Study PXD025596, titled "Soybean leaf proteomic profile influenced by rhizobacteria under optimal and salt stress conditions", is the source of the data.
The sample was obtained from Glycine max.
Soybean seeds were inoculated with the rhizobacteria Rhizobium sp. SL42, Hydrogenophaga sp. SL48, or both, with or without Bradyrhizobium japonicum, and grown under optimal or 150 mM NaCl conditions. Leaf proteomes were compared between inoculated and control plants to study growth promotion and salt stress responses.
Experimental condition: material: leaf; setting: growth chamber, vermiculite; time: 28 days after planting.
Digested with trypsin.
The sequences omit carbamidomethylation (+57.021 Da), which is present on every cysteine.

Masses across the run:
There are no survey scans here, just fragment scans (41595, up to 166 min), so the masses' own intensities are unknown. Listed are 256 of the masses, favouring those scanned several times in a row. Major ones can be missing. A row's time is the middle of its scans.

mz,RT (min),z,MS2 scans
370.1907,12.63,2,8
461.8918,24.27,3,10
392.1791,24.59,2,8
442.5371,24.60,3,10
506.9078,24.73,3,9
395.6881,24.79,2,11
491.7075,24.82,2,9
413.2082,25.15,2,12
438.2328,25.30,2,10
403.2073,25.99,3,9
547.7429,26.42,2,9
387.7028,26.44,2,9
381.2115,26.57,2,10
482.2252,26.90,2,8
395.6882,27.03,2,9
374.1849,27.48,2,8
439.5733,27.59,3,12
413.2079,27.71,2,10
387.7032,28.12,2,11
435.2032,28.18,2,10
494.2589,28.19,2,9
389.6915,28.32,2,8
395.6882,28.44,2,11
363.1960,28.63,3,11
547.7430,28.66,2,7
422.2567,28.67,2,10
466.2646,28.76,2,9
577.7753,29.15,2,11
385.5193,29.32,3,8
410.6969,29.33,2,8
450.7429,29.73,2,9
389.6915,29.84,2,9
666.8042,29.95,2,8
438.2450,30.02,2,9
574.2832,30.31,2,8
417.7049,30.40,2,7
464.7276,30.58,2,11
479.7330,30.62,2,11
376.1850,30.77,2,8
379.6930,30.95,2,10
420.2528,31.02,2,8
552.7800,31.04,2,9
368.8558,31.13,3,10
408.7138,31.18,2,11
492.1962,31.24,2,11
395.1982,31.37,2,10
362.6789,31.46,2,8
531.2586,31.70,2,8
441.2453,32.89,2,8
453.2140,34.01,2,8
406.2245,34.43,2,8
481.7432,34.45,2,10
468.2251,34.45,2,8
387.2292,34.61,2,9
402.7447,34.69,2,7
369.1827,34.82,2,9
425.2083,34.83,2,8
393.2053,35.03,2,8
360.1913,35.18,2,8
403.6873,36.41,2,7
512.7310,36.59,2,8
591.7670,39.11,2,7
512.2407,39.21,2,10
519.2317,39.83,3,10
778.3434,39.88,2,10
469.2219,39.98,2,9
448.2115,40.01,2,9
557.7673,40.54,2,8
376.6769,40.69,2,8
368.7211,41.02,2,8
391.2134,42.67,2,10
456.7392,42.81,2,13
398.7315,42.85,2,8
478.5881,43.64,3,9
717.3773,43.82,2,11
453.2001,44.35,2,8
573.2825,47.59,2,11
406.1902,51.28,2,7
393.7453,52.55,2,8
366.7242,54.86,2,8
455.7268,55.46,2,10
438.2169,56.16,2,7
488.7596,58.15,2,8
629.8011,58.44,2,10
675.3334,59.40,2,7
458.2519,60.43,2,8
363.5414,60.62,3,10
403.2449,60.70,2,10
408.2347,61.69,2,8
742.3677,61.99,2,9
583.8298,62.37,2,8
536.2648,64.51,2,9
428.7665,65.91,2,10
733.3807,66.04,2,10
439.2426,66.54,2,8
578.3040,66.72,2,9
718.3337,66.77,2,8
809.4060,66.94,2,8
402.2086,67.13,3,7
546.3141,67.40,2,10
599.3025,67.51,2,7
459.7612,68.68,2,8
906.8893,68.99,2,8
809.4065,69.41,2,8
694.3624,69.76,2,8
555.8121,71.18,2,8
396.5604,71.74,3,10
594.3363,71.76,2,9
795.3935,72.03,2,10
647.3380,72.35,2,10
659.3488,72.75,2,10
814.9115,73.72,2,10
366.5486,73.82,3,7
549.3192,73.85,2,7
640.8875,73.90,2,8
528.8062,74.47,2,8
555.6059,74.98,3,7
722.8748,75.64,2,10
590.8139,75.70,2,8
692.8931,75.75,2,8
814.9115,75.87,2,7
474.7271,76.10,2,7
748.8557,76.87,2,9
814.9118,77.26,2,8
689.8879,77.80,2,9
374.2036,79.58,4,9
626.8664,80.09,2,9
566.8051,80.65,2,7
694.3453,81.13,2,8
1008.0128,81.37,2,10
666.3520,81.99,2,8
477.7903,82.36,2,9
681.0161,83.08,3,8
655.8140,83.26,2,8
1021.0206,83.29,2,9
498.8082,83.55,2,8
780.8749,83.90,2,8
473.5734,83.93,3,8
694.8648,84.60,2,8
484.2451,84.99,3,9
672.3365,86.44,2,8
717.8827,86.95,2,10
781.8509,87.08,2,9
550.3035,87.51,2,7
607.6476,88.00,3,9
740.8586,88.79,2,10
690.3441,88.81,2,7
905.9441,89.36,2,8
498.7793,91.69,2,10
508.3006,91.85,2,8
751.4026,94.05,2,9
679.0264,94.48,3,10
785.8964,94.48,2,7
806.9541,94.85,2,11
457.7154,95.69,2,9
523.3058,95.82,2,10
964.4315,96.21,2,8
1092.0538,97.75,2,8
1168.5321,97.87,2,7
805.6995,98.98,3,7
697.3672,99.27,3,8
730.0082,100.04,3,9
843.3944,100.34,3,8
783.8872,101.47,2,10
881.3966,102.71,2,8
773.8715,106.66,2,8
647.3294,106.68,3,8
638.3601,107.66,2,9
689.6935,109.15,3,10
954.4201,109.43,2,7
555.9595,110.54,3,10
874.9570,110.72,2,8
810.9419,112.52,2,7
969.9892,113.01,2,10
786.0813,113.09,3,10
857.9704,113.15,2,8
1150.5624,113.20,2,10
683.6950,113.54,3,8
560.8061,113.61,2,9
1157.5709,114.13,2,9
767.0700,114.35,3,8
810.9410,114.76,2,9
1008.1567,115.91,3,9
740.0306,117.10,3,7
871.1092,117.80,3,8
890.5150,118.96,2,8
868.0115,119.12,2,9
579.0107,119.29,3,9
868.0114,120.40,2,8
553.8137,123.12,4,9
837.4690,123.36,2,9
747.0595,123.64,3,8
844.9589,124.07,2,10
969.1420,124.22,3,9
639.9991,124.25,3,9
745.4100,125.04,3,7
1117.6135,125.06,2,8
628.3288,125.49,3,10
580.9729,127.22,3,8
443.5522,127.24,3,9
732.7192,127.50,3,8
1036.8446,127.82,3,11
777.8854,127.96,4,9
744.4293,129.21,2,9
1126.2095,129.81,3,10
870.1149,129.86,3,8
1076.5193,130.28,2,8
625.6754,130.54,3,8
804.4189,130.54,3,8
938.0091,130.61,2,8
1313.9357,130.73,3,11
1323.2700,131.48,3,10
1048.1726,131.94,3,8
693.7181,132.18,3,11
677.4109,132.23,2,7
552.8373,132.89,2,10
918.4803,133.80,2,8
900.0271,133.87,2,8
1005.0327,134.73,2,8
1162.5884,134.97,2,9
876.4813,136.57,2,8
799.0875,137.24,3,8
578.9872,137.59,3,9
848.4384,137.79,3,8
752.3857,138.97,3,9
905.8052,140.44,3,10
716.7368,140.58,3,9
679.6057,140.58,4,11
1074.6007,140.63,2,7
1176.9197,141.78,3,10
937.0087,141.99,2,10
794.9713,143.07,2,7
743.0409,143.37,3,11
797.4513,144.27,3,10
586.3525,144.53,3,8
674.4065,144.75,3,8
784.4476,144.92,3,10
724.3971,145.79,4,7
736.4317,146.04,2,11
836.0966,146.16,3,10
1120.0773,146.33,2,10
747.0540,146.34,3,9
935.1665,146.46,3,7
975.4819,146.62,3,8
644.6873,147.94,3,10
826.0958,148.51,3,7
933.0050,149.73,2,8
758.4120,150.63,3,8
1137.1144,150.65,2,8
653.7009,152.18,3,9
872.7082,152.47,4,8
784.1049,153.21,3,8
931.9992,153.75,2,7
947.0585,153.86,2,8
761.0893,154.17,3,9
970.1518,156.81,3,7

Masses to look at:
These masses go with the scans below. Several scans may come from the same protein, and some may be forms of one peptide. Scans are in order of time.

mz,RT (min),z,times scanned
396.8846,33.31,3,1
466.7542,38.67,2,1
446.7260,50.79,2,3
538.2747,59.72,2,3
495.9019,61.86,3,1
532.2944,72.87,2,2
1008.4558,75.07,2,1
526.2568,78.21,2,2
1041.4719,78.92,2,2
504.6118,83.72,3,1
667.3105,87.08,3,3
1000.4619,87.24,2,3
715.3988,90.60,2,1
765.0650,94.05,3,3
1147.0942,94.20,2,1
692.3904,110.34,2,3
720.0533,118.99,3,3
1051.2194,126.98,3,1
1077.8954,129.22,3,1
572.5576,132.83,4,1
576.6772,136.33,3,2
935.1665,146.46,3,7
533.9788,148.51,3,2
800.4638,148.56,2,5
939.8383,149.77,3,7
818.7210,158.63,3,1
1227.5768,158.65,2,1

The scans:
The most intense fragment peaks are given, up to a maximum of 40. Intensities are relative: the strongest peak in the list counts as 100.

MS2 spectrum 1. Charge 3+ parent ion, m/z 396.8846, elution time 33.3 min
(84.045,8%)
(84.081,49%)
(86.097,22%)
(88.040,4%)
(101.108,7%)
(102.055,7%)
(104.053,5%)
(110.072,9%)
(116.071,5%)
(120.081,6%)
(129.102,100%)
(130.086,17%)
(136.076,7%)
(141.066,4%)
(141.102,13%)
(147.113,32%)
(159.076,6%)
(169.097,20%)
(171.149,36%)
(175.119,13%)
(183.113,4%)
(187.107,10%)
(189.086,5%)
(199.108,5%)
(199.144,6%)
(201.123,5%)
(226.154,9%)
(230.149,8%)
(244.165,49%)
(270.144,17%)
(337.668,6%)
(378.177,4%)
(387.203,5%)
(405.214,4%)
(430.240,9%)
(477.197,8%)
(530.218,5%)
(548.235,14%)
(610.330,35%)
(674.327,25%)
Labelled peaks:
m/z 175.119: y1
m/z 430.240: y4
m/z 674.327: y6
m/z 337.668: y6^2
m/z 199.144: b2
m/z 610.330: y6-CH4SO
m/z 171.149: a2
m/z 84.081: immonium K-NH3
m/z 101.108: immonium K
m/z 104.053: immonium M
Call: VVSTKPM[+15.9949]PGTR
Estimated probability: 90%

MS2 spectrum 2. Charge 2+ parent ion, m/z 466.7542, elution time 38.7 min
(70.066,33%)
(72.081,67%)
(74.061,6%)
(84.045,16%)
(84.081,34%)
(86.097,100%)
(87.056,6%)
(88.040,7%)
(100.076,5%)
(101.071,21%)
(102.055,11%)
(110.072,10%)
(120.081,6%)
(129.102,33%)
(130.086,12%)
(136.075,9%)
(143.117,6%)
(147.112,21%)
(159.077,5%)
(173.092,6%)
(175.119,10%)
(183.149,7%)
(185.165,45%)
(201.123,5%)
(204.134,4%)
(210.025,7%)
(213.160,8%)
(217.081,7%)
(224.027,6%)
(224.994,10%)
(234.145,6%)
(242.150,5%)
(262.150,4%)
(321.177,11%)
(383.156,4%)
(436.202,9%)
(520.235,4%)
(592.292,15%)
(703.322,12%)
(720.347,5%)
Labelled peaks:
m/z 147.112: y1
m/z 234.145: y2
m/z 321.177: y3
m/z 436.202: y4
m/z 592.292: y6
m/z 720.347: y7
m/z 213.160: b2
m/z 129.102: y1-H2O
m/z 130.086: y1-NH3
m/z 703.322: y7-NH3
m/z 185.165: a2
m/z 242.150: internal LQ
m/z 72.081: immonium V
m/z 84.045: immonium Q-NH3
m/z 84.081: immonium K-NH3
m/z 86.097: immonium L/I
m/z 88.040: immonium D
m/z 101.071: immonium Q
Call: VLQGVDSSK
Estimated probability: 99%

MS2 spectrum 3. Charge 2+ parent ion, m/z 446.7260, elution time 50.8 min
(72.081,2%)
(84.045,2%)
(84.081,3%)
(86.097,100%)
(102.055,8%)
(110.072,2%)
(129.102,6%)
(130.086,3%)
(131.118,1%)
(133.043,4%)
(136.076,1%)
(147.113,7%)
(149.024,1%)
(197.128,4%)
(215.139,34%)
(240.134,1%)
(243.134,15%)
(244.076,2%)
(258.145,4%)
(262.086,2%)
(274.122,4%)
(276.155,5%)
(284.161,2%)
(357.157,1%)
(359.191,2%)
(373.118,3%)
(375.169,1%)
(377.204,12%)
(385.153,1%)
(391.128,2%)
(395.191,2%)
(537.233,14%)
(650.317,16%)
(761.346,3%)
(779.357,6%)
Labelled peaks:
m/z 147.113: y1
m/z 276.155: y2
m/z 377.204: y3
m/z 537.233: y4
m/z 650.317: y5
m/z 779.357: y6
m/z 243.134: b2
m/z 129.102: y1-H2O
m/z 130.086: y1-NH3
m/z 258.145: y2-H2O
m/z 359.191: y3-H2O
m/z 761.346: y6-H2O
m/z 215.139: a2
m/z 244.076: internal CT-H2O
m/z 262.086: internal CT
m/z 274.122: internal IC
m/z 357.157: internal ICT-H2O
m/z 373.118: internal CTE-H2O
m/z 375.169: internal ICT
m/z 391.128: internal CTE
m/z 84.045: immonium E-H2O
m/z 84.081: immonium K-NH3
m/z 86.097: immonium L/I
m/z 102.055: immonium E
m/z 133.043: immonium C(cam)
Call: LEICTEK
Estimated probability: 99%

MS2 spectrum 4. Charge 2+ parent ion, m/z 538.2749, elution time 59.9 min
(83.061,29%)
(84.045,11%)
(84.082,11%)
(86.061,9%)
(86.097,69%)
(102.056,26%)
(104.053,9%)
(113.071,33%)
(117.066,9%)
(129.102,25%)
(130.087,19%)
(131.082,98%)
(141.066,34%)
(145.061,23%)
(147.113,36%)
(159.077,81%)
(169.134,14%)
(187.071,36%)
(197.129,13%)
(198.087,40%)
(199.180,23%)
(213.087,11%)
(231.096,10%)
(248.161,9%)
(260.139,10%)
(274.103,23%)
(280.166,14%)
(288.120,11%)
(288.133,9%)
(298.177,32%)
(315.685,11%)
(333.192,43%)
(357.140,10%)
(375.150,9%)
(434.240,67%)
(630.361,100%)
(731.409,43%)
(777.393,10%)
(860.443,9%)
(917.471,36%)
Labelled peaks:
m/z 147.113: y1
m/z 333.192: y2
m/z 434.240: y3
m/z 630.361: y5
m/z 315.685: y5^2
m/z 731.409: y6
m/z 860.443: y7
m/z 917.471: y8
m/z 159.077: b2
m/z 129.102: y1-H2O
m/z 130.087: y1-NH3
m/z 141.066: b2-H2O
m/z 198.087: b3-H2O
m/z 131.082: a2
m/z 117.066: internal SG-CO
m/z 145.061: internal SG
m/z 169.134: internal PV-CO
m/z 187.071: internal GE
m/z 197.129: internal PV
m/z 213.087: internal ET-H2O
m/z 231.096: internal ET
m/z 260.139: internal TW-CO
m/z 274.103: internal SGE
m/z 280.166: internal TPV-H2O
m/z 288.120: internal GET
m/z 288.133: internal TW
m/z 298.177: internal TPV
m/z 375.150: internal SGET
m/z 84.045: immonium E-H2O
m/z 84.082: immonium K-NH3
m/z 102.056: immonium E
Call: ASGETPVTWK
Estimated probability: 99%

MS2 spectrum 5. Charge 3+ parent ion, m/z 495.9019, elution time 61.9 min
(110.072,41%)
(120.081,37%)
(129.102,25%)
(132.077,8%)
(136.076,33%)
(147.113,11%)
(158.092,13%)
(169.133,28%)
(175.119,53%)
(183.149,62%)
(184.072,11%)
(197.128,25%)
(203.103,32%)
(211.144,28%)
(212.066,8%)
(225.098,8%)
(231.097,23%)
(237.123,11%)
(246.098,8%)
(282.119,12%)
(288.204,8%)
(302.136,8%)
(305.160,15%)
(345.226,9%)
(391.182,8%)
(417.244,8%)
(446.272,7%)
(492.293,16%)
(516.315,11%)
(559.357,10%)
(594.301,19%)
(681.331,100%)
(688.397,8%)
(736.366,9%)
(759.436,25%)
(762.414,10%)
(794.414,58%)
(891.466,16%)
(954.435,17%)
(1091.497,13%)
Labelled peaks:
m/z 175.119: y1
m/z 345.226: y3
m/z 492.293: y4
m/z 736.366: y6
m/z 954.435: y8
m/z 1091.497: y9
m/z 158.092: y1-NH3
m/z 282.119: internal GSH
m/z 110.072: immonium H
m/z 120.081: immonium F
Call: IGSHHSMEDFAVR
Estimated probability: 99%
Probable co-eluting peptide: VPLSGSFQR, charge 2, m/z 495.77; its peaks: b2 197.128, y5 594.301, y6 681.331, y7 794.414, y8 891.466

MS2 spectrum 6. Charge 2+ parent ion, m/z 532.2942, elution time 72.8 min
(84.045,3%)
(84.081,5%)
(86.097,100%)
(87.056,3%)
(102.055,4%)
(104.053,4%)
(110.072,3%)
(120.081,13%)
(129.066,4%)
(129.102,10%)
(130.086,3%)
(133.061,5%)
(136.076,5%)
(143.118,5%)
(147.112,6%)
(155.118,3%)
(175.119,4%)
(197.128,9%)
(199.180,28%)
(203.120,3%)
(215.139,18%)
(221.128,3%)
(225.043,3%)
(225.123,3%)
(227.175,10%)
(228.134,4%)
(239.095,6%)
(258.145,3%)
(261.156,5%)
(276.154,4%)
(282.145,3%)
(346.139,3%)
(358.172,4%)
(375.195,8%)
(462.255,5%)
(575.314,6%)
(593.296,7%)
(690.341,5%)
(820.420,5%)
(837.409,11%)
Labelled peaks:
m/z 147.112: y1
m/z 261.156: y2
m/z 375.195: y3
m/z 575.314: y5
m/z 690.341: y6
m/z 837.409: y7
m/z 227.175: b2
m/z 129.102: y1-H2O
m/z 130.086: y1-NH3
m/z 358.172: y3-NH3
m/z 199.180: a2
m/z 84.081: immonium K-NH3
m/z 86.097: immonium L/I
m/z 87.056: immonium N
m/z 120.081: immonium F
Call: ILFDTVNNK
Estimated probability: 99%

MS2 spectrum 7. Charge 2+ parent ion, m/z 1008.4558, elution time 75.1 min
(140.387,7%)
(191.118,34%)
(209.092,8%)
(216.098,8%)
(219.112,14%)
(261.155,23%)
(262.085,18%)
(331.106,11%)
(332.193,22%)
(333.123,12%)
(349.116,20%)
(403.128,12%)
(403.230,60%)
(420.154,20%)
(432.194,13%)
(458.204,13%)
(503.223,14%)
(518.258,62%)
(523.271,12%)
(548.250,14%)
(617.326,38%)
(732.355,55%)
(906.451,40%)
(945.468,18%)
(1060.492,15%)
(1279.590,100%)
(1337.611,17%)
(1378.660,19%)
Labelled peaks:
m/z 261.155: y2
m/z 332.193: y3
m/z 403.230: y4
m/z 518.258: y5
m/z 617.326: y6
m/z 732.355: y7
m/z 945.468: y9
m/z 1279.590: y12
m/z 1378.660: y13
m/z 219.112: b2
m/z 503.223: b5-CH4SO
m/z 191.118: a2
m/z 262.085: internal NM[+15.9949]
m/z 331.106: internal SNM[+15.9949]-H2O
m/z 333.123: internal NM[+15.9949]A
m/z 349.116: internal SNM[+15.9949]
m/z 420.154: internal SNM[+15.9949]A
m/z 432.194: internal NM[+15.9949]AV
Call: AFSNM[+15.9949]AVGYNNVDVDAANK
Estimated probability: 99%

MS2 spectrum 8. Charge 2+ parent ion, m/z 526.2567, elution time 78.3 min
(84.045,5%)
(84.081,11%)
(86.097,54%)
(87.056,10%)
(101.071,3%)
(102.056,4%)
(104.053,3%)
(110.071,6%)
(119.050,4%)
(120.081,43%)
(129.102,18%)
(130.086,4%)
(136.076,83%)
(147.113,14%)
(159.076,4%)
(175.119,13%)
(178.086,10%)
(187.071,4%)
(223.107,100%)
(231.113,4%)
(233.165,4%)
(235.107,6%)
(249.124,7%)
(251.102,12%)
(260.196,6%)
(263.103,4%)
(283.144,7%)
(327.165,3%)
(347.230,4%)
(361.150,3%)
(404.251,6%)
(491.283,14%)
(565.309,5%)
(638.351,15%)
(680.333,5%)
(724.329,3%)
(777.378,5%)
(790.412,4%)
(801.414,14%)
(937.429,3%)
Labelled peaks:
m/z 147.113: y1
m/z 260.196: y2
m/z 347.230: y3
m/z 404.251: y4
m/z 491.283: y5
m/z 638.351: y6
m/z 801.414: y7
m/z 251.102: b2
m/z 129.102: y1-H2O
m/z 130.086: y1-NH3
m/z 223.107: a2
m/z 235.107: internal FS
m/z 84.081: immonium K-NH3
m/z 86.097: immonium L/I
m/z 120.081: immonium F
m/z 136.076: immonium Y
Call: SYYFSGSLK
Estimated probability: 99%

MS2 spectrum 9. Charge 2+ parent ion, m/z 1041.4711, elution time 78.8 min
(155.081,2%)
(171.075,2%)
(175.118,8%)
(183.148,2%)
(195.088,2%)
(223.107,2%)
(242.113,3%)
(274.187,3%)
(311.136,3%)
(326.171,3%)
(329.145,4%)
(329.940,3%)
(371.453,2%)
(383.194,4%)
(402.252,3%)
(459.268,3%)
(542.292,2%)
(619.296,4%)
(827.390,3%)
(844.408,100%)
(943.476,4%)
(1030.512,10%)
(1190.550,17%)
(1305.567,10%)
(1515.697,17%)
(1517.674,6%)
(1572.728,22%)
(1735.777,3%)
Labelled peaks:
m/z 175.118: y1
m/z 274.187: y2
m/z 402.252: y3
m/z 459.268: y4
m/z 619.296: y5
m/z 844.408: y7
m/z 943.476: y8
m/z 1030.512: y9
m/z 1190.550: y10
m/z 1305.567: y11
m/z 1515.697: y13
m/z 1572.728: y14
m/z 1735.777: y15
m/z 827.390: y7-NH3
m/z 242.113: b3-H2O
m/z 329.145: b4-H2O
m/z 155.081: internal GP
m/z 326.171: internal PLD
m/z 383.194: internal GPLD
Call: ASTSYGPLDCSVPQCGQVR
Estimated probability: 99%

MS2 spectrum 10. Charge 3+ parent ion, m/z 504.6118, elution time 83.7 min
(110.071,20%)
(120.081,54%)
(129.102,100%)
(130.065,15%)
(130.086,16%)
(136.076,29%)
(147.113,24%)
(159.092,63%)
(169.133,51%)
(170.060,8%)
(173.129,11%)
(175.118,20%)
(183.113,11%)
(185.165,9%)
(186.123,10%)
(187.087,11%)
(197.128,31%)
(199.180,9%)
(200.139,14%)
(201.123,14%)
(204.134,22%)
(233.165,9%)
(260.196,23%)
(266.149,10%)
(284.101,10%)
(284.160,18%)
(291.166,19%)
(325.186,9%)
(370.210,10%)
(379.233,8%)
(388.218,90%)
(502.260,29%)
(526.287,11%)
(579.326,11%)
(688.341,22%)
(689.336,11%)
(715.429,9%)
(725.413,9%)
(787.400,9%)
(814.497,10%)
Labelled peaks:
m/z 147.113: y1
m/z 204.134: y2
m/z 291.166: y3
m/z 388.218: y4
m/z 502.260: y5
m/z 688.341: y6
m/z 787.400: y7
m/z 200.139: b2
m/z 725.413: b7
m/z 129.102: y1-H2O
m/z 130.086: y1-NH3
m/z 186.123: y2-H2O
m/z 370.210: y4-H2O
m/z 183.113: b2-NH3
m/z 379.233: b4-NH3
m/z 266.149: internal PVS-H2O
m/z 284.160: internal PVS
m/z 526.287: internal PVSIE
m/z 159.092: immonium W
Call: AKPVSIEVWNPSGK
Estimated probability: 99%

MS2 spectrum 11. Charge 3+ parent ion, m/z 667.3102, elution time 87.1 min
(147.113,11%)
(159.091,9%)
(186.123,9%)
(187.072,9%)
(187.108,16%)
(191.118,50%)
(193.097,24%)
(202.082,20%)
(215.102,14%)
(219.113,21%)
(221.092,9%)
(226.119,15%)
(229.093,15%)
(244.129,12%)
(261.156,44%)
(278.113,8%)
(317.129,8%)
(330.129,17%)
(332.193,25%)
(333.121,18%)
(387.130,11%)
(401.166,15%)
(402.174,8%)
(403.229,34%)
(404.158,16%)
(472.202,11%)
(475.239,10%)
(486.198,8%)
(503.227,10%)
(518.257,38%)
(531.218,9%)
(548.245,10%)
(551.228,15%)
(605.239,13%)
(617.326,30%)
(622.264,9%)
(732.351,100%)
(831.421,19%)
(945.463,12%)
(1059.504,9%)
Compared with scan 7, the neutral mass is about 15.99 Da lighter. Shared peaks include that scan's b2, y2, y3, y4, y5, y6, y7 and y9.
Labelled peaks:
m/z 147.113: y1
m/z 261.156: y2
m/z 332.193: y3
m/z 403.229: y4
m/z 518.257: y5
m/z 617.326: y6
m/z 732.351: y7
m/z 831.421: y8
m/z 945.463: y9
m/z 1059.504: y10
m/z 219.113: b2
m/z 551.228: b5
m/z 622.264: b6
m/z 244.129: y2-NH3
m/z 402.174: b4-H2O
m/z 605.239: b6-NH3
m/z 191.118: a2
m/z 187.072: internal DA
m/z 187.108: internal VD-CO
m/z 193.097: internal GY-CO
m/z 202.082: internal SN
m/z 215.102: internal VD
m/z 221.092: internal GY
m/z 229.093: internal NN
m/z 278.113: internal YN
m/z 317.129: internal NMA
m/z 330.129: internal DVD
m/z 333.121: internal SNM
m/z 401.166: internal DVDA
m/z 404.158: internal SNMA
Call: AFSNMAVGYNNVDVDAANK
Estimated probability: 99%

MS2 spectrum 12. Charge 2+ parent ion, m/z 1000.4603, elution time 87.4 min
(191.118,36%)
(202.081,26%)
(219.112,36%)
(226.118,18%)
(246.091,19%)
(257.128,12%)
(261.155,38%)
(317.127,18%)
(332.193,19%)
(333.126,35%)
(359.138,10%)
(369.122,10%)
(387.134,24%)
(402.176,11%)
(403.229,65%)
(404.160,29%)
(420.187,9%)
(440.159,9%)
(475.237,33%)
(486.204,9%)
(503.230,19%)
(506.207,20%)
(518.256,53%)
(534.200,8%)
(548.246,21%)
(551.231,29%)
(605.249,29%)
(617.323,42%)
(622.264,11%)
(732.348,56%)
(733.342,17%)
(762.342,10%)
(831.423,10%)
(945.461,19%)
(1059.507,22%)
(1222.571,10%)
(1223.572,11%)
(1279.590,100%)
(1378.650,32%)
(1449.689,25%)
The same neutral mass as scan 11, in a different charge state and at about the same time. Shared peaks include scan 11's y3, y4, y5, y6, y7, y8, y9 and y10.
Labelled peaks:
m/z 261.155: y2
m/z 332.193: y3
m/z 403.229: y4
m/z 518.256: y5
m/z 617.323: y6
m/z 732.348: y7
m/z 831.423: y8
m/z 945.461: y9
m/z 1059.507: y10
m/z 1222.571: y11
m/z 1279.590: y12
m/z 1378.650: y13
m/z 1449.689: y14
m/z 219.112: b2
m/z 420.187: b4
m/z 551.231: b5
m/z 622.264: b6
m/z 402.176: b4-H2O
m/z 534.200: b5-NH3
m/z 191.118: a2
m/z 202.081: internal SN
m/z 246.091: internal NM
m/z 317.127: internal NMA
m/z 404.160: internal SNMA
m/z 1223.572: y11 iso1
Call: AFSNMAVGYNNVDVDAANK
Estimated probability: 99%

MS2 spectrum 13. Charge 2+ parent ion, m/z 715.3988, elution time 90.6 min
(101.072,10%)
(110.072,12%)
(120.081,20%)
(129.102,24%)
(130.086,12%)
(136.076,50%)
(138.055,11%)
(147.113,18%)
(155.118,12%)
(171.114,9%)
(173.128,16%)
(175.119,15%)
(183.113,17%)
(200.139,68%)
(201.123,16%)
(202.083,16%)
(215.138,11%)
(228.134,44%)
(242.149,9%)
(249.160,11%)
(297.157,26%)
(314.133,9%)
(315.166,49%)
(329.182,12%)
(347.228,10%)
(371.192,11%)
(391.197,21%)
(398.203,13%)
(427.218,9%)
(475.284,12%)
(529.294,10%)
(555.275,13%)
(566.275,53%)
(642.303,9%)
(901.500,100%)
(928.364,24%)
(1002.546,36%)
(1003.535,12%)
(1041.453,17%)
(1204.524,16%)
Labelled peaks:
m/z 147.113: y1
m/z 347.228: y3
m/z 475.284: y4
m/z 901.500: y8
m/z 1002.546: y9
m/z 201.123: b2
m/z 315.166: b3
m/z 529.294: b5
m/z 129.102: y1-H2O
m/z 130.086: y1-NH3
m/z 183.113: b2-H2O
m/z 297.157: b3-H2O
m/z 173.128: a2
m/z 314.133: internal PSE
m/z 329.182: internal NLT
m/z 371.192: internal ELQ
m/z 427.218: internal PSEL
m/z 555.275: internal PSELQ
m/z 101.072: immonium Q
Call: LSNLTPSELQSLK
Estimated probability: 99%

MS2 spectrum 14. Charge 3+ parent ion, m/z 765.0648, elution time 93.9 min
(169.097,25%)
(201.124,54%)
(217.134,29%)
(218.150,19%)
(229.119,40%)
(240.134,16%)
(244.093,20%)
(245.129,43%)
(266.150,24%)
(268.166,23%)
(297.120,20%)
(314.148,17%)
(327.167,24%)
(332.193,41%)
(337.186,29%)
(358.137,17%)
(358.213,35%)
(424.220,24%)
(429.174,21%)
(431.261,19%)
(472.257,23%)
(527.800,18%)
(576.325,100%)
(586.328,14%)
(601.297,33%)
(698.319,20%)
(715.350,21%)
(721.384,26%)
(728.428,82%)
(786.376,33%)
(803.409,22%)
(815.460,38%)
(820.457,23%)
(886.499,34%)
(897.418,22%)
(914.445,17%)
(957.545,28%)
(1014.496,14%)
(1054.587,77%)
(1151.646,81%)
Labelled peaks:
m/z 218.150: y2
m/z 332.193: y3
m/z 431.261: y4
m/z 728.428: y7
m/z 815.460: y8
m/z 886.499: y9
m/z 957.545: y10
m/z 1054.587: y11
m/z 527.800: y11^2
m/z 1151.646: y12
m/z 576.325: y12^2
m/z 229.119: b2
m/z 586.328: b5
m/z 1014.496: b9
m/z 201.124: a2
m/z 169.097: internal PA
m/z 217.134: internal PF-CO
m/z 240.134: internal PAA
m/z 244.093: internal NE
m/z 245.129: internal PF
m/z 266.150: internal PPA
m/z 314.148: internal NAQ
m/z 327.167: internal PAAS
m/z 337.186: internal PPAA
m/z 358.137: internal NEN
m/z 358.213: internal PFL
m/z 424.220: internal PPAAS
m/z 429.174: internal NENA
m/z 472.257: internal PFLN
m/z 601.297: internal PFLNE
Call: VEPFLNENAQPPAASPSIVNAK
Estimated probability: 99%

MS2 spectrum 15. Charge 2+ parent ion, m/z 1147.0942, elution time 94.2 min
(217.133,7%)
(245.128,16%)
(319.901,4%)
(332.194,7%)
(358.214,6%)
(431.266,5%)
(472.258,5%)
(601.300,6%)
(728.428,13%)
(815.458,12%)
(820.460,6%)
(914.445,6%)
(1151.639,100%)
Same neutral mass as scan 14, in a different charge state and at about the same time. Recurring here: scan 14's y3, y4, y7, y8 and y12.
Labelled peaks:
m/z 332.194: y3
m/z 431.266: y4
m/z 728.428: y7
m/z 815.458: y8
m/z 1151.639: y12
m/z 217.133: internal PF-CO
m/z 245.128: internal PF
m/z 358.214: internal PFL
m/z 472.258: internal PFLN
m/z 601.300: internal PFLNE
Call: VEPFLNENAQPPAASPSIVNAK
Estimated probability: 60%

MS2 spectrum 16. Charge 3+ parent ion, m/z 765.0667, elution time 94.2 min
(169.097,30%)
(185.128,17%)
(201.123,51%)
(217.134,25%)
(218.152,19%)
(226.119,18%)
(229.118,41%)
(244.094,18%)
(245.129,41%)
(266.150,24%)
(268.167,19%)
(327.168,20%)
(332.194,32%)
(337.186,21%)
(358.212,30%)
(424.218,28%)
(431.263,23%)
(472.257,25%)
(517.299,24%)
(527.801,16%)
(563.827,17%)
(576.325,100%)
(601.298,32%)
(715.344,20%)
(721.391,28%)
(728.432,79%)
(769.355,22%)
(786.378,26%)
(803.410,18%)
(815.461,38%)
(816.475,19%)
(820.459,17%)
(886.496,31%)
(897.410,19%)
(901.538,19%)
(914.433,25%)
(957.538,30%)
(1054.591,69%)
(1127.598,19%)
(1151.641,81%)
The same precursor as scan 14 and at about the same time. Recurring here: scan 14's y7, y8, y9, y10, y11, y11^2, y12 and y12^2.
Labelled peaks:
m/z 218.152: y2
m/z 332.194: y3
m/z 431.263: y4
m/z 728.432: y7
m/z 815.461: y8
m/z 886.496: y9
m/z 957.538: y10
m/z 1054.591: y11
m/z 527.801: y11^2
m/z 1151.641: y12
m/z 576.325: y12^2
m/z 229.118: b2
m/z 201.123: a2
m/z 169.097: internal PA
m/z 217.134: internal PF-CO
m/z 226.119: internal QP
m/z 244.094: internal NE
m/z 245.129: internal PF
m/z 266.150: internal PPA
m/z 327.168: internal PAAS
m/z 337.186: internal PPAA
m/z 358.212: internal PFL
m/z 424.218: internal PPAAS
m/z 472.257: internal PFLN
m/z 601.298: internal PFLNE
m/z 715.344: internal PFLNEN
Call: VEPFLNENAQPPAASPSIVNAK
Estimated probability: 90%

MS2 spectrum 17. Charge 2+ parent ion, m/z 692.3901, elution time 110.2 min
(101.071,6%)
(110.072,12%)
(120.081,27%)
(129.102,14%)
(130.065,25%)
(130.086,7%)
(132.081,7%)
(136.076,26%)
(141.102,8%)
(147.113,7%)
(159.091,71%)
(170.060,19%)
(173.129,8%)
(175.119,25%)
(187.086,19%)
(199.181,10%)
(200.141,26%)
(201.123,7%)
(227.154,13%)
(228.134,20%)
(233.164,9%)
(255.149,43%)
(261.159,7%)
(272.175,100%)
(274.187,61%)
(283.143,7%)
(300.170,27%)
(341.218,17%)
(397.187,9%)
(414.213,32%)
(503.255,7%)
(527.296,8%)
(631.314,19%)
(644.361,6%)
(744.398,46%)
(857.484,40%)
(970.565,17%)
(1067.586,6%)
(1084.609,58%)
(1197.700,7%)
Labelled peaks:
m/z 175.119: y1
m/z 274.187: y2
m/z 503.255: y4
m/z 631.314: y5
m/z 744.398: y6
m/z 857.484: y7
m/z 970.565: y8
m/z 1084.609: y9
m/z 1197.700: y10
m/z 300.170: b2
m/z 414.213: b3
m/z 527.296: b4
m/z 1067.586: y9-NH3
m/z 397.187: b3-NH3
m/z 272.175: a2
m/z 228.134: internal IN
m/z 341.218: internal INL
m/z 101.071: immonium Q
m/z 159.091: immonium W
Call: WINLLIQNDVR
Estimated probability: 99%

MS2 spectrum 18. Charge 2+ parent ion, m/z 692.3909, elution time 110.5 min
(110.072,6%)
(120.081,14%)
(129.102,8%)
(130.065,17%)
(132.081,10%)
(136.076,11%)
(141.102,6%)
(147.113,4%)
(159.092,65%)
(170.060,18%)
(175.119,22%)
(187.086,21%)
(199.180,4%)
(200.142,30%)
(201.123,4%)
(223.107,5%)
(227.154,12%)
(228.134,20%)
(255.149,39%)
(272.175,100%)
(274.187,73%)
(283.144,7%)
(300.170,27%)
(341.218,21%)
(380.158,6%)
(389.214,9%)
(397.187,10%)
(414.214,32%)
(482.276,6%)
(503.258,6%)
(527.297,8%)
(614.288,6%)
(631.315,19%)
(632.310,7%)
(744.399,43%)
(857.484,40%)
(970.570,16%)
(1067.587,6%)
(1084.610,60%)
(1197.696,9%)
The same precursor as scan 17 and at about the same time. Shared peaks include scan 17's y2, y4, y5, y6, y7, y8, y9 and y10.
Labelled peaks:
m/z 175.119: y1
m/z 274.187: y2
m/z 389.214: y3
m/z 503.258: y4
m/z 631.315: y5
m/z 744.399: y6
m/z 857.484: y7
m/z 970.570: y8
m/z 1084.610: y9
m/z 1197.696: y10
m/z 300.170: b2
m/z 414.214: b3
m/z 527.297: b4
m/z 614.288: y5-NH3
m/z 1067.587: y9-NH3
m/z 397.187: b3-NH3
m/z 272.175: a2
m/z 228.134: internal IN
m/z 341.218: internal INL
m/z 159.092: immonium W
Call: WINLLIQNDVR
Estimated probability: 99%

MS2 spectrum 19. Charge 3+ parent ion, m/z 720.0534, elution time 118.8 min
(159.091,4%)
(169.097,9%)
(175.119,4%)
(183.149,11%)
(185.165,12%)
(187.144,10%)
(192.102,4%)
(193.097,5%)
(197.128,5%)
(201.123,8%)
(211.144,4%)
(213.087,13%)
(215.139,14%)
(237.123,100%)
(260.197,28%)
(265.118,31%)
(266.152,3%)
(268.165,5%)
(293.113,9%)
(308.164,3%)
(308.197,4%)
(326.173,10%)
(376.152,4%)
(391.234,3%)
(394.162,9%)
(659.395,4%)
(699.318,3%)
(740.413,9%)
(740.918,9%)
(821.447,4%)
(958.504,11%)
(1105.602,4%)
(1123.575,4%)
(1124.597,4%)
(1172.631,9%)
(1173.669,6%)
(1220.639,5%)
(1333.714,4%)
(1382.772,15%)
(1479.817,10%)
Labelled peaks:
m/z 260.197: y2
m/z 821.447: y7
m/z 958.504: y8
m/z 1172.631: y10
m/z 1382.772: y12
m/z 1479.817: y13
m/z 740.413: y13^2
m/z 265.118: b2
m/z 394.162: b3
m/z 376.152: b3-H2O
m/z 237.123: a2
m/z 169.097: internal AP
m/z 183.149: internal PI-CO
m/z 187.144: internal TL-CO
m/z 197.128: internal TL-H2O
m/z 211.144: internal PI
m/z 215.139: internal TL
m/z 266.152: internal APP
m/z 293.113: internal YE
m/z 308.197: internal PPI
m/z 740.918: y13^2 iso1
Call: TYETLAPPITLHFEGLDLK
Estimated probability: 90%

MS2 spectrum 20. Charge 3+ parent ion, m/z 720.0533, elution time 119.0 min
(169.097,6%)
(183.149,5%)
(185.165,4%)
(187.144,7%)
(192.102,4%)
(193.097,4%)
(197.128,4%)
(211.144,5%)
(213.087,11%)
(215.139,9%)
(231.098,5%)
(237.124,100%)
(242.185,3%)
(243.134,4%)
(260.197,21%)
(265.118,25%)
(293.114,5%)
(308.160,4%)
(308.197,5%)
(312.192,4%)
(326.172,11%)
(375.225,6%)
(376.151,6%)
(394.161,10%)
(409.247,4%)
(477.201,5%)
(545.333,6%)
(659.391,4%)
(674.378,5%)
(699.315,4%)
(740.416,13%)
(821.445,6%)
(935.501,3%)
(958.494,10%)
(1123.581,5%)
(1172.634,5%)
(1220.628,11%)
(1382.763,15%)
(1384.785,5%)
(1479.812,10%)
The same precursor as scan 19 and at about the same time. The peaks in common include scan 19's b3, y2, y7, y8, y10, y12, y13 and y13^2.
Labelled peaks:
m/z 260.197: y2
m/z 375.225: y3
m/z 545.333: y5
m/z 674.378: y6
m/z 821.445: y7
m/z 958.494: y8
m/z 1172.634: y10
m/z 1382.763: y12
m/z 1479.812: y13
m/z 740.416: y13^2
m/z 265.118: b2
m/z 394.161: b3
m/z 242.185: y2-H2O
m/z 376.151: b3-H2O
m/z 477.201: b4-H2O
m/z 237.124: a2
m/z 169.097: internal AP
m/z 183.149: internal PI-CO
m/z 187.144: internal TL-CO
m/z 197.128: internal TL-H2O
m/z 211.144: internal PI
m/z 213.087: internal ET-H2O
m/z 215.139: internal TL
m/z 231.098: internal ET
m/z 293.114: internal YE
m/z 308.197: internal PPI
m/z 312.192: internal PIT
m/z 409.247: internal PPIT
m/z 659.391: internal PPITLH
Call: TYETLAPPITLHFEGLDLK
Estimated probability: 99%

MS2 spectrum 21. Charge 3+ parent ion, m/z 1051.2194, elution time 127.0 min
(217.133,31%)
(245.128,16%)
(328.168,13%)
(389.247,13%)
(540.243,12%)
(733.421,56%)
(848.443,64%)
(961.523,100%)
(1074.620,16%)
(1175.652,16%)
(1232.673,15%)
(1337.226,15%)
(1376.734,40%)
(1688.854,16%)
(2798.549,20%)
Labelled peaks:
m/z 389.247: y3
m/z 733.421: y7
m/z 848.443: y8
m/z 961.523: y9
m/z 1074.620: y10
m/z 1175.652: y11
m/z 1232.673: y12
m/z 1376.734: y14
m/z 1688.854: y17
m/z 217.133: internal PF-CO
m/z 245.128: internal PF
Call: VLVPFPSEYLGFNPNTGSGTIIDSGTVITR
Estimated probability: 90%

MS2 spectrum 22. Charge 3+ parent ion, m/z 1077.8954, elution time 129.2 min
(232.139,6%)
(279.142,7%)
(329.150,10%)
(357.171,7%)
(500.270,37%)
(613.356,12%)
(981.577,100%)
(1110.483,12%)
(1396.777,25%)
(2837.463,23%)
Labelled peaks:
m/z 232.139: y2
m/z 981.577: y10
m/z 1396.777: y15
m/z 500.270: b5
m/z 613.356: b6
Call: LATDVIPNYSFGCVNAITGASVPAQGLLGLGR
Estimated probability: 60%

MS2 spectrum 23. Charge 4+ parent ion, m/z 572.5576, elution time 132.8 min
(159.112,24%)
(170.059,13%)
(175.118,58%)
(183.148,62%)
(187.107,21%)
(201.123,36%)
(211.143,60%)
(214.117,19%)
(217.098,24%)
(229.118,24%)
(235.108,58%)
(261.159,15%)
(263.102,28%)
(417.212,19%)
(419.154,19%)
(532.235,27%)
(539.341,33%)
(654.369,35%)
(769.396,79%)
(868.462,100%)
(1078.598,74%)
Labelled peaks:
m/z 175.118: y1
m/z 539.341: y4
m/z 654.369: y5
m/z 769.396: y6
m/z 868.462: y7
m/z 1078.598: y9
m/z 229.118: b2
m/z 532.235: b5-H2O
m/z 201.123: a2
m/z 159.112: internal SV-CO
m/z 183.148: internal PI-CO
m/z 187.107: internal SV
m/z 211.143: internal PI
m/z 214.117: internal VN
m/z 217.098: internal FS-H2O
m/z 235.108: internal FS
m/z 261.159: internal IF
m/z 263.102: internal DF
Call: IDFSSIFSVVNPIVDDVHKR
Estimated probability: 90%

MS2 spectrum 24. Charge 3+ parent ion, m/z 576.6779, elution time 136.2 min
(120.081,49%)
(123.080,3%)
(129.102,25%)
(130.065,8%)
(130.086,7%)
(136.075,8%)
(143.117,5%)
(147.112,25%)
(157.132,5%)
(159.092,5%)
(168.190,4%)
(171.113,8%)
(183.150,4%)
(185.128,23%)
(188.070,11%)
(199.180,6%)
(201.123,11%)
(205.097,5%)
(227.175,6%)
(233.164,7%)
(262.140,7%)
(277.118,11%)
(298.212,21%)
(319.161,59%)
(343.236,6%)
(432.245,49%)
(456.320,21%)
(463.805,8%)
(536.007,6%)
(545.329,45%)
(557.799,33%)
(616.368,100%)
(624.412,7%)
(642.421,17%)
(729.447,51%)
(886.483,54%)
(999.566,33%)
Labelled peaks:
m/z 147.112: y1
m/z 262.140: y2
m/z 319.161: y3
m/z 432.245: y4
m/z 545.329: y5
m/z 616.368: y6
m/z 729.447: y7
m/z 343.236: b3
m/z 456.320: b4
m/z 642.421: b6
m/z 886.483: b8
m/z 999.566: b9
m/z 129.102: y1-H2O
m/z 130.086: y1-NH3
m/z 624.412: b6-H2O
m/z 143.117: internal IG-CO
m/z 157.132: internal IA-CO
m/z 171.113: internal IG
m/z 185.128: internal IA
m/z 199.180: internal IL-CO
m/z 201.123: internal LS
m/z 227.175: internal IL
m/z 298.212: internal IIA
Call: KTILSVEDIIALIGDK
Estimated probability: 99%

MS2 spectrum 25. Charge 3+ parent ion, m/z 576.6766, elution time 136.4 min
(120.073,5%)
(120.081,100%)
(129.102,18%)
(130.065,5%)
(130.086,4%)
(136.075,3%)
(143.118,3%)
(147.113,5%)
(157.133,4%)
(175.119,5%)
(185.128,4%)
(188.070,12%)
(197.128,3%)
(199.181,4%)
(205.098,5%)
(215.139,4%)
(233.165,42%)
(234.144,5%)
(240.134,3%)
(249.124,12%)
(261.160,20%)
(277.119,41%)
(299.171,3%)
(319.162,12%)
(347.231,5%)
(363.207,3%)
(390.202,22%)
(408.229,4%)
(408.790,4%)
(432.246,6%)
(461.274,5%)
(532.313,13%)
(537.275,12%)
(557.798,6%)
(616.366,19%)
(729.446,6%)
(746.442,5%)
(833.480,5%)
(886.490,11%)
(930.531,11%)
The same precursor as scan 24 and at about the same time. Shared peaks include that scan's b8, y1, y3, y4, y6 and y7.
Labelled peaks:
m/z 147.113: y1
m/z 319.162: y3
m/z 432.246: y4
m/z 616.366: y6
m/z 729.446: y7
m/z 886.490: b8
m/z 129.102: y1-H2O
m/z 130.086: y1-NH3
Call: KTILSVEDIIALIGDK
Estimated probability: 90%
Probable co-eluting peptide: FIFEIFPSTLANLSK, charge 3, m/z 576.32; its peaks: y2 234.144, b2 261.160, y3 347.231, b3 408.229, y4 461.274, y5 532.313, b4 537.275, y7 746.442, y9 930.531

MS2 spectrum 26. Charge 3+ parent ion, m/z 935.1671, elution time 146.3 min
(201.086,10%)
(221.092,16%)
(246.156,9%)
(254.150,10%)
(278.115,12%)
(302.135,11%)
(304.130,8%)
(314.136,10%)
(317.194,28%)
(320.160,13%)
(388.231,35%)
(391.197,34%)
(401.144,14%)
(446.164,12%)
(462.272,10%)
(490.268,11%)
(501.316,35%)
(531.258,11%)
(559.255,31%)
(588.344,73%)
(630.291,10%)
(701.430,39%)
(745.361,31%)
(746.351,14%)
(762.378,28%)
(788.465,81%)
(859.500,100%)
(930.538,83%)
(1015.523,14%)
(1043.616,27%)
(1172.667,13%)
Labelled peaks:
m/z 246.156: y2
m/z 317.194: y3
m/z 388.231: y4
m/z 501.316: y5
m/z 588.344: y6
m/z 701.430: y7
m/z 788.465: y8
m/z 859.500: y9
m/z 930.538: y10
m/z 1043.616: y11
m/z 1172.667: y12
m/z 221.092: b2
m/z 320.160: b3
m/z 391.197: b4
m/z 490.268: b5
m/z 762.378: b8
m/z 1015.523: b11
m/z 745.361: b8-NH3
m/z 462.272: a5
m/z 201.086: internal AE
m/z 254.150: internal PGV
m/z 302.135: internal TAE
Call: YGVAVGNTPGVLTETTAELAASLSLAAAR
Estimated probability: 99%

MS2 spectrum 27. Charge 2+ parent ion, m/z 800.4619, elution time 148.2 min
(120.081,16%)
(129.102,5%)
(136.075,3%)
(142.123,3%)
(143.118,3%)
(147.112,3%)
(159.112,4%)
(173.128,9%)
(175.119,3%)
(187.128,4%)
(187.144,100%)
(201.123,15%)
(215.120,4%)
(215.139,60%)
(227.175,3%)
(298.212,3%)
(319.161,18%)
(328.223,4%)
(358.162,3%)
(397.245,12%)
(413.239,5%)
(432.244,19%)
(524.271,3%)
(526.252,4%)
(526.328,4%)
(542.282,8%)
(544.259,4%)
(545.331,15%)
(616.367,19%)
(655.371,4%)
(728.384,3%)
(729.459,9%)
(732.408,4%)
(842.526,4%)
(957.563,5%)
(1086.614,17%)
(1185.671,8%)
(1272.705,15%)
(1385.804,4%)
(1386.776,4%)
Against scan 25, the neutral mass is about 128.10 Da lighter. Recurring here: scan 25's y1, y3, y4, y6 and y7.
Labelled peaks:
m/z 147.112: y1
m/z 319.161: y3
m/z 432.244: y4
m/z 545.331: y5
m/z 616.367: y6
m/z 729.459: y7
m/z 842.526: y8
m/z 957.563: y9
m/z 1086.614: y10
m/z 1185.671: y11
m/z 1272.705: y12
m/z 1385.804: y13
m/z 215.139: b2
m/z 328.223: b3
m/z 129.102: y1-H2O
m/z 397.245: b4-H2O
m/z 187.144: a2
m/z 173.128: internal LS-CO
m/z 201.123: internal LS
m/z 227.175: internal IL
m/z 298.212: internal IIA
m/z 358.162: internal EDI
m/z 413.239: internal DIIA
Call: TILSVEDIIALIGDK
Estimated probability: 99%

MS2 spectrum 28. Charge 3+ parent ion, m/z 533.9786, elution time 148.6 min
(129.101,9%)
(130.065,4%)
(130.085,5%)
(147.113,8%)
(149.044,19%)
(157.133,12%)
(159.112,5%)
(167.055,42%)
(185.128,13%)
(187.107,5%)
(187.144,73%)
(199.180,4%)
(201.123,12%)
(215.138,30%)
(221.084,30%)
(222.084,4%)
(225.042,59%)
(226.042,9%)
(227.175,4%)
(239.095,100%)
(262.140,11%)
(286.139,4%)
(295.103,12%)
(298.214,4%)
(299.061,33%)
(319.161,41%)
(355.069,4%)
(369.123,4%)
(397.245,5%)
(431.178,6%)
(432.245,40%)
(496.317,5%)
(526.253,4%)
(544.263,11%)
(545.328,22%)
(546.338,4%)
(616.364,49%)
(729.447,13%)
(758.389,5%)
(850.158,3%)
Same neutral mass as scan 27, at another charge and at about the same time. Shared peaks include that scan's b2, y1, y3, y4, y5, y6 and y7.
Labelled peaks:
m/z 147.113: y1
m/z 262.140: y2
m/z 319.161: y3
m/z 432.245: y4
m/z 545.328: y5
m/z 616.364: y6
m/z 729.447: y7
m/z 215.138: b2
m/z 758.389: b7
m/z 129.101: y1-H2O
m/z 130.085: y1-NH3
m/z 397.245: b4-H2O
m/z 496.317: b5-H2O
m/z 187.144: a2
m/z 157.133: internal IA-CO
m/z 159.112: internal SV-CO
m/z 185.128: internal IA
m/z 187.107: internal SV
m/z 199.180: internal IL-CO
m/z 201.123: internal LS
m/z 227.175: internal IL
m/z 286.139: internal IGD
m/z 298.214: internal IIA
m/z 431.178: internal SVED
Call: TILSVEDIIALIGDK
Estimated probability: 99%

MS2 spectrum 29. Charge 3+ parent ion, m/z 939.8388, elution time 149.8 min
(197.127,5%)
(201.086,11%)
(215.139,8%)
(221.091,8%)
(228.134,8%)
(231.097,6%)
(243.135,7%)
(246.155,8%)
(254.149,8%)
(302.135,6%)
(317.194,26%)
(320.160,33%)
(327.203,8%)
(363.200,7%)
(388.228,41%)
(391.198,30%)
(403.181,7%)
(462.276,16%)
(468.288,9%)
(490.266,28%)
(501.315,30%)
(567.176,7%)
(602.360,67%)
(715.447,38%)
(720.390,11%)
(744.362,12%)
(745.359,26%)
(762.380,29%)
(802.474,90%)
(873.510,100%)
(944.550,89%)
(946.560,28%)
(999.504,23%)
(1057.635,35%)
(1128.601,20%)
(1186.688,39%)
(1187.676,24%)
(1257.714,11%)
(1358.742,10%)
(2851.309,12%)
Labelled peaks:
m/z 246.155: y2
m/z 317.194: y3
m/z 388.228: y4
m/z 501.315: y5
m/z 602.360: y6
m/z 715.447: y7
m/z 802.474: y8
m/z 873.510: y9
m/z 944.550: y10
m/z 1057.635: y11
m/z 1186.688: y12
m/z 1257.714: y13
m/z 1358.742: y14
m/z 221.091: b2
m/z 320.160: b3
m/z 391.198: b4
m/z 490.266: b5
m/z 762.380: b8
m/z 1128.601: b12
m/z 744.362: b8-H2O
m/z 745.359: b8-NH3
m/z 363.200: a4
m/z 197.127: internal LT-H2O
m/z 201.086: internal AE
m/z 215.139: internal LT
m/z 228.134: internal GVA
m/z 231.097: internal TE
m/z 243.135: internal EL
m/z 254.149: internal PGV
m/z 302.135: internal TAE
m/z 327.203: internal GVAV
m/z 403.181: internal ETTA
Call: YGVAVGNTPGVLTETTAELAASLTLAAAR
Estimated probability: 99%

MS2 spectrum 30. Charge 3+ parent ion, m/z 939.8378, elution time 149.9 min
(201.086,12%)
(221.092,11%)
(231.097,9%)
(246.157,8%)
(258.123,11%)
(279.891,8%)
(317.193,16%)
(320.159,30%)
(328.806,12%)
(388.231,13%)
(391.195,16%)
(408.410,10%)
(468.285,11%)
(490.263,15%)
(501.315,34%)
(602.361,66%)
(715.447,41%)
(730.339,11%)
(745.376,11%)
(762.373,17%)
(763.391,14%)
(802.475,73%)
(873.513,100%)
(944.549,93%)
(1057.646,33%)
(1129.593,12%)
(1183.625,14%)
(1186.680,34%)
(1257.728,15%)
Same precursor as scan 29 and at about the same time. Recurring here: that scan's y6, y7, y8, y9, y10, y11, y12 and y13.
Labelled peaks:
m/z 246.157: y2
m/z 317.193: y3
m/z 388.231: y4
m/z 501.315: y5
m/z 602.361: y6
m/z 715.447: y7
m/z 802.475: y8
m/z 873.513: y9
m/z 944.549: y10
m/z 1057.646: y11
m/z 1186.680: y12
m/z 1257.728: y13
m/z 221.092: b2
m/z 320.159: b3
m/z 391.195: b4
m/z 490.263: b5
m/z 762.373: b8
m/z 201.086: internal AE
m/z 231.097: internal TE
Call: YGVAVGNTPGVLTETTAELAASLTLAAAR
Estimated probability: 99%

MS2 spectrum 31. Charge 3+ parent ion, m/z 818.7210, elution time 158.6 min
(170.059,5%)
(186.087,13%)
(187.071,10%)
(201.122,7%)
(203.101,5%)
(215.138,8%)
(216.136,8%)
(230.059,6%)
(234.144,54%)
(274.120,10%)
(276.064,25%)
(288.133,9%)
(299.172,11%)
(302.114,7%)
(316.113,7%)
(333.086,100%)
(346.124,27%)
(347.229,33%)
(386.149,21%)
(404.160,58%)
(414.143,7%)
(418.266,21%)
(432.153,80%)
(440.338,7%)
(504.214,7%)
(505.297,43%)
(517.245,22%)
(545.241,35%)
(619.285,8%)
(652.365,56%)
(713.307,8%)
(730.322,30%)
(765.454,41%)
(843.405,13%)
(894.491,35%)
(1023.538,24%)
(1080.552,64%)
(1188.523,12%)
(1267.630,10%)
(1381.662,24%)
Labelled peaks:
m/z 234.144: y2
m/z 347.229: y3
m/z 418.266: y4
m/z 505.297: y5
m/z 652.365: y6
m/z 765.454: y7
m/z 894.491: y8
m/z 1023.538: y9
m/z 1080.552: y10
m/z 1381.662: y12
m/z 276.064: b2
m/z 333.086: b3
m/z 432.153: b4
m/z 545.241: b5
m/z 730.322: b7
m/z 843.405: b8
m/z 1188.523: b11
m/z 216.136: y2-H2O
m/z 201.122: y4-NH3^2
m/z 414.143: b4-H2O
m/z 404.160: a4
m/z 517.245: a5
m/z 186.087: internal GQ
m/z 187.071: internal GE
m/z 215.138: internal LT
m/z 274.120: internal DW-CO
m/z 299.172: internal IGQ
m/z 302.114: internal DW
m/z 316.113: internal GEE
m/z 346.124: internal TED
Call: CDGVIGQLTEDWGEELFSALSK
Estimated probability: 99%

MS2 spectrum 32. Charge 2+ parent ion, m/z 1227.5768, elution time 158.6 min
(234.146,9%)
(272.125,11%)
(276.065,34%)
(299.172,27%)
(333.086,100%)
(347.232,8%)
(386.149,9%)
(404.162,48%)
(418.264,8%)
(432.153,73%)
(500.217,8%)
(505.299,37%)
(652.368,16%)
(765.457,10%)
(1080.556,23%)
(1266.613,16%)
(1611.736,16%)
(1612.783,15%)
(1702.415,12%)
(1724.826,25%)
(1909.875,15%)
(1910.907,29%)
Same neutral mass as scan 31, at another charge and at about the same time. Shared peaks include scan 31's b4, y2, y3, y4, y5, y6, y7 and y10.
Labelled peaks:
m/z 234.146: y2
m/z 347.232: y3
m/z 418.264: y4
m/z 505.299: y5
m/z 652.368: y6
m/z 765.457: y7
m/z 1080.556: y10
m/z 1266.613: y11
m/z 1611.736: y14
m/z 1724.826: y15
m/z 276.065: b2
m/z 333.086: b3
m/z 432.153: b4
m/z 404.162: a4
m/z 272.125: internal DGV
m/z 299.172: internal IGQ
Call: CDGVIGQLTEDWGEELFSALSK
Estimated probability: 99%

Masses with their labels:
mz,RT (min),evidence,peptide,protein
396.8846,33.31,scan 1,VVSTKPM[+15.9949]PGTR,glycerate dehydrogenase (Q84SM7)
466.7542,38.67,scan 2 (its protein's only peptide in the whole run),VLQGVDSSK,Protein kinase domain-containing protein (I1MQP1) (rests on one peptide)
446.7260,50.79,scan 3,LEICTEK,glycerate dehydrogenase (Q84SM7)
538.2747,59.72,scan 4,ASGETPVTWK,a variant or close relative of glycerate dehydrogenase (Q84SM7)
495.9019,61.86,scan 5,IGSHHSMEDFAVR,18 kDa Sin3-associated polypeptide (C6T2R6)
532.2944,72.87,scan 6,ILFDTVNNK,Peptidase A1 domain-containing protein (A0A0R0K666)
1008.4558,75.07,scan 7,AFSNM[+15.9949]AVGYNNVDVDAANK,glycerate dehydrogenase (Q84SM7)
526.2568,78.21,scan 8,SYYFSGSLK,Peptidase A1 domain-containing protein (A0A0R0K666)
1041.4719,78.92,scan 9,ASTSYGPLDCSVPQCGQVR,Peptidase A1 domain-containing protein (A0A0R0K666)
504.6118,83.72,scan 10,AKPVSIEVWNPSGK,glycerate dehydrogenase (Q84SM7)
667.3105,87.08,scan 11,AFSNMAVGYNNVDVDAANK,glycerate dehydrogenase (Q84SM7)
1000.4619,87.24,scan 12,AFSNMAVGYNNVDVDAANK,glycerate dehydrogenase (Q84SM7)
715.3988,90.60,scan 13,LSNLTPSELQSLK,"Histidinol dehydrogenase, chloroplastic (I1MG54)"
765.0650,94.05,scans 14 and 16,VEPFLNENAQPPAASPSIVNAK,a variant or close relative of glycerate dehydrogenase (Q84SM7)
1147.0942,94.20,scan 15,VEPFLNENAQPPAASPSIVNAK (uncertain),"a variant or close relative of glycerate dehydrogenase (Q84SM7), if the peptide is right"
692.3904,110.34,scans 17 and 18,WINLLIQNDVR,glycerate dehydrogenase (Q84SM7)
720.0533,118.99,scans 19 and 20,TYETLAPPITLHFEGLDLK,Peptidase A1 domain-containing protein (A0A0R0K666)
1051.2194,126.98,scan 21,VLVPFPSEYLGFNPNTGSGTIIDSGTVITR,Peptidase A1 domain-containing protein (A0A0R0K666)
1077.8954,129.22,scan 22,LATDVIPNYSFGCVNAITGASVPAQGLLGLGR (uncertain),"Peptidase A1 domain-containing protein (A0A0R0K666), if the peptide is right"
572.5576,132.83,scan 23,IDFSSIFSVVNPIVDDVHKR,"Histidinol dehydrogenase, chloroplastic (I1MG54)"
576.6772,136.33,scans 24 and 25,KTILSVEDIIALIGDK,glycerate dehydrogenase (Q84SM7)
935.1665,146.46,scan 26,YGVAVGNTPGVLTETTAELAASLSLAAAR,a variant or close relative of glycerate dehydrogenase (Q84SM7)
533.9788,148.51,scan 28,TILSVEDIIALIGDK,glycerate dehydrogenase (Q84SM7)
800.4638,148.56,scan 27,TILSVEDIIALIGDK,glycerate dehydrogenase (Q84SM7)
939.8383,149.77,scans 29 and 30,YGVAVGNTPGVLTETTAELAASLTLAAAR,glycerate dehydrogenase (Q84SM7)
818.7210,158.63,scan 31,CDGVIGQLTEDWGEELFSALSK,glycerate dehydrogenase (Q84SM7)
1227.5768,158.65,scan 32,CDGVIGQLTEDWGEELFSALSK,glycerate dehydrogenase (Q84SM7)

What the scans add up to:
- Scans 1, 3, 4, 7, 10, 11, 12, 14, 16, 17, 18, 24, 25, 26, 27, 28, 29, 30, 31 and 32: 12 peptides of glycerate dehydrogenase (Q84SM7) or of its close relatives. Scan 15 may belong here too.
- Scans 6, 8, 9, 19, 20 and 21: 5 peptides of Peptidase A1 domain-containing protein (LOC100788630, A0A0R0K666). These scans cover residues 143-161, 252-260, 297-326, 361-379 and 423-431 of its 440 residues. Scan 22 may belong here too.
- Scans 13 and 23: 2 peptides of Histidinol dehydrogenase, chloroplastic (LOC100816684, I1MG54). These scans cover residues 41-53 and 58-77 of its 471 residues.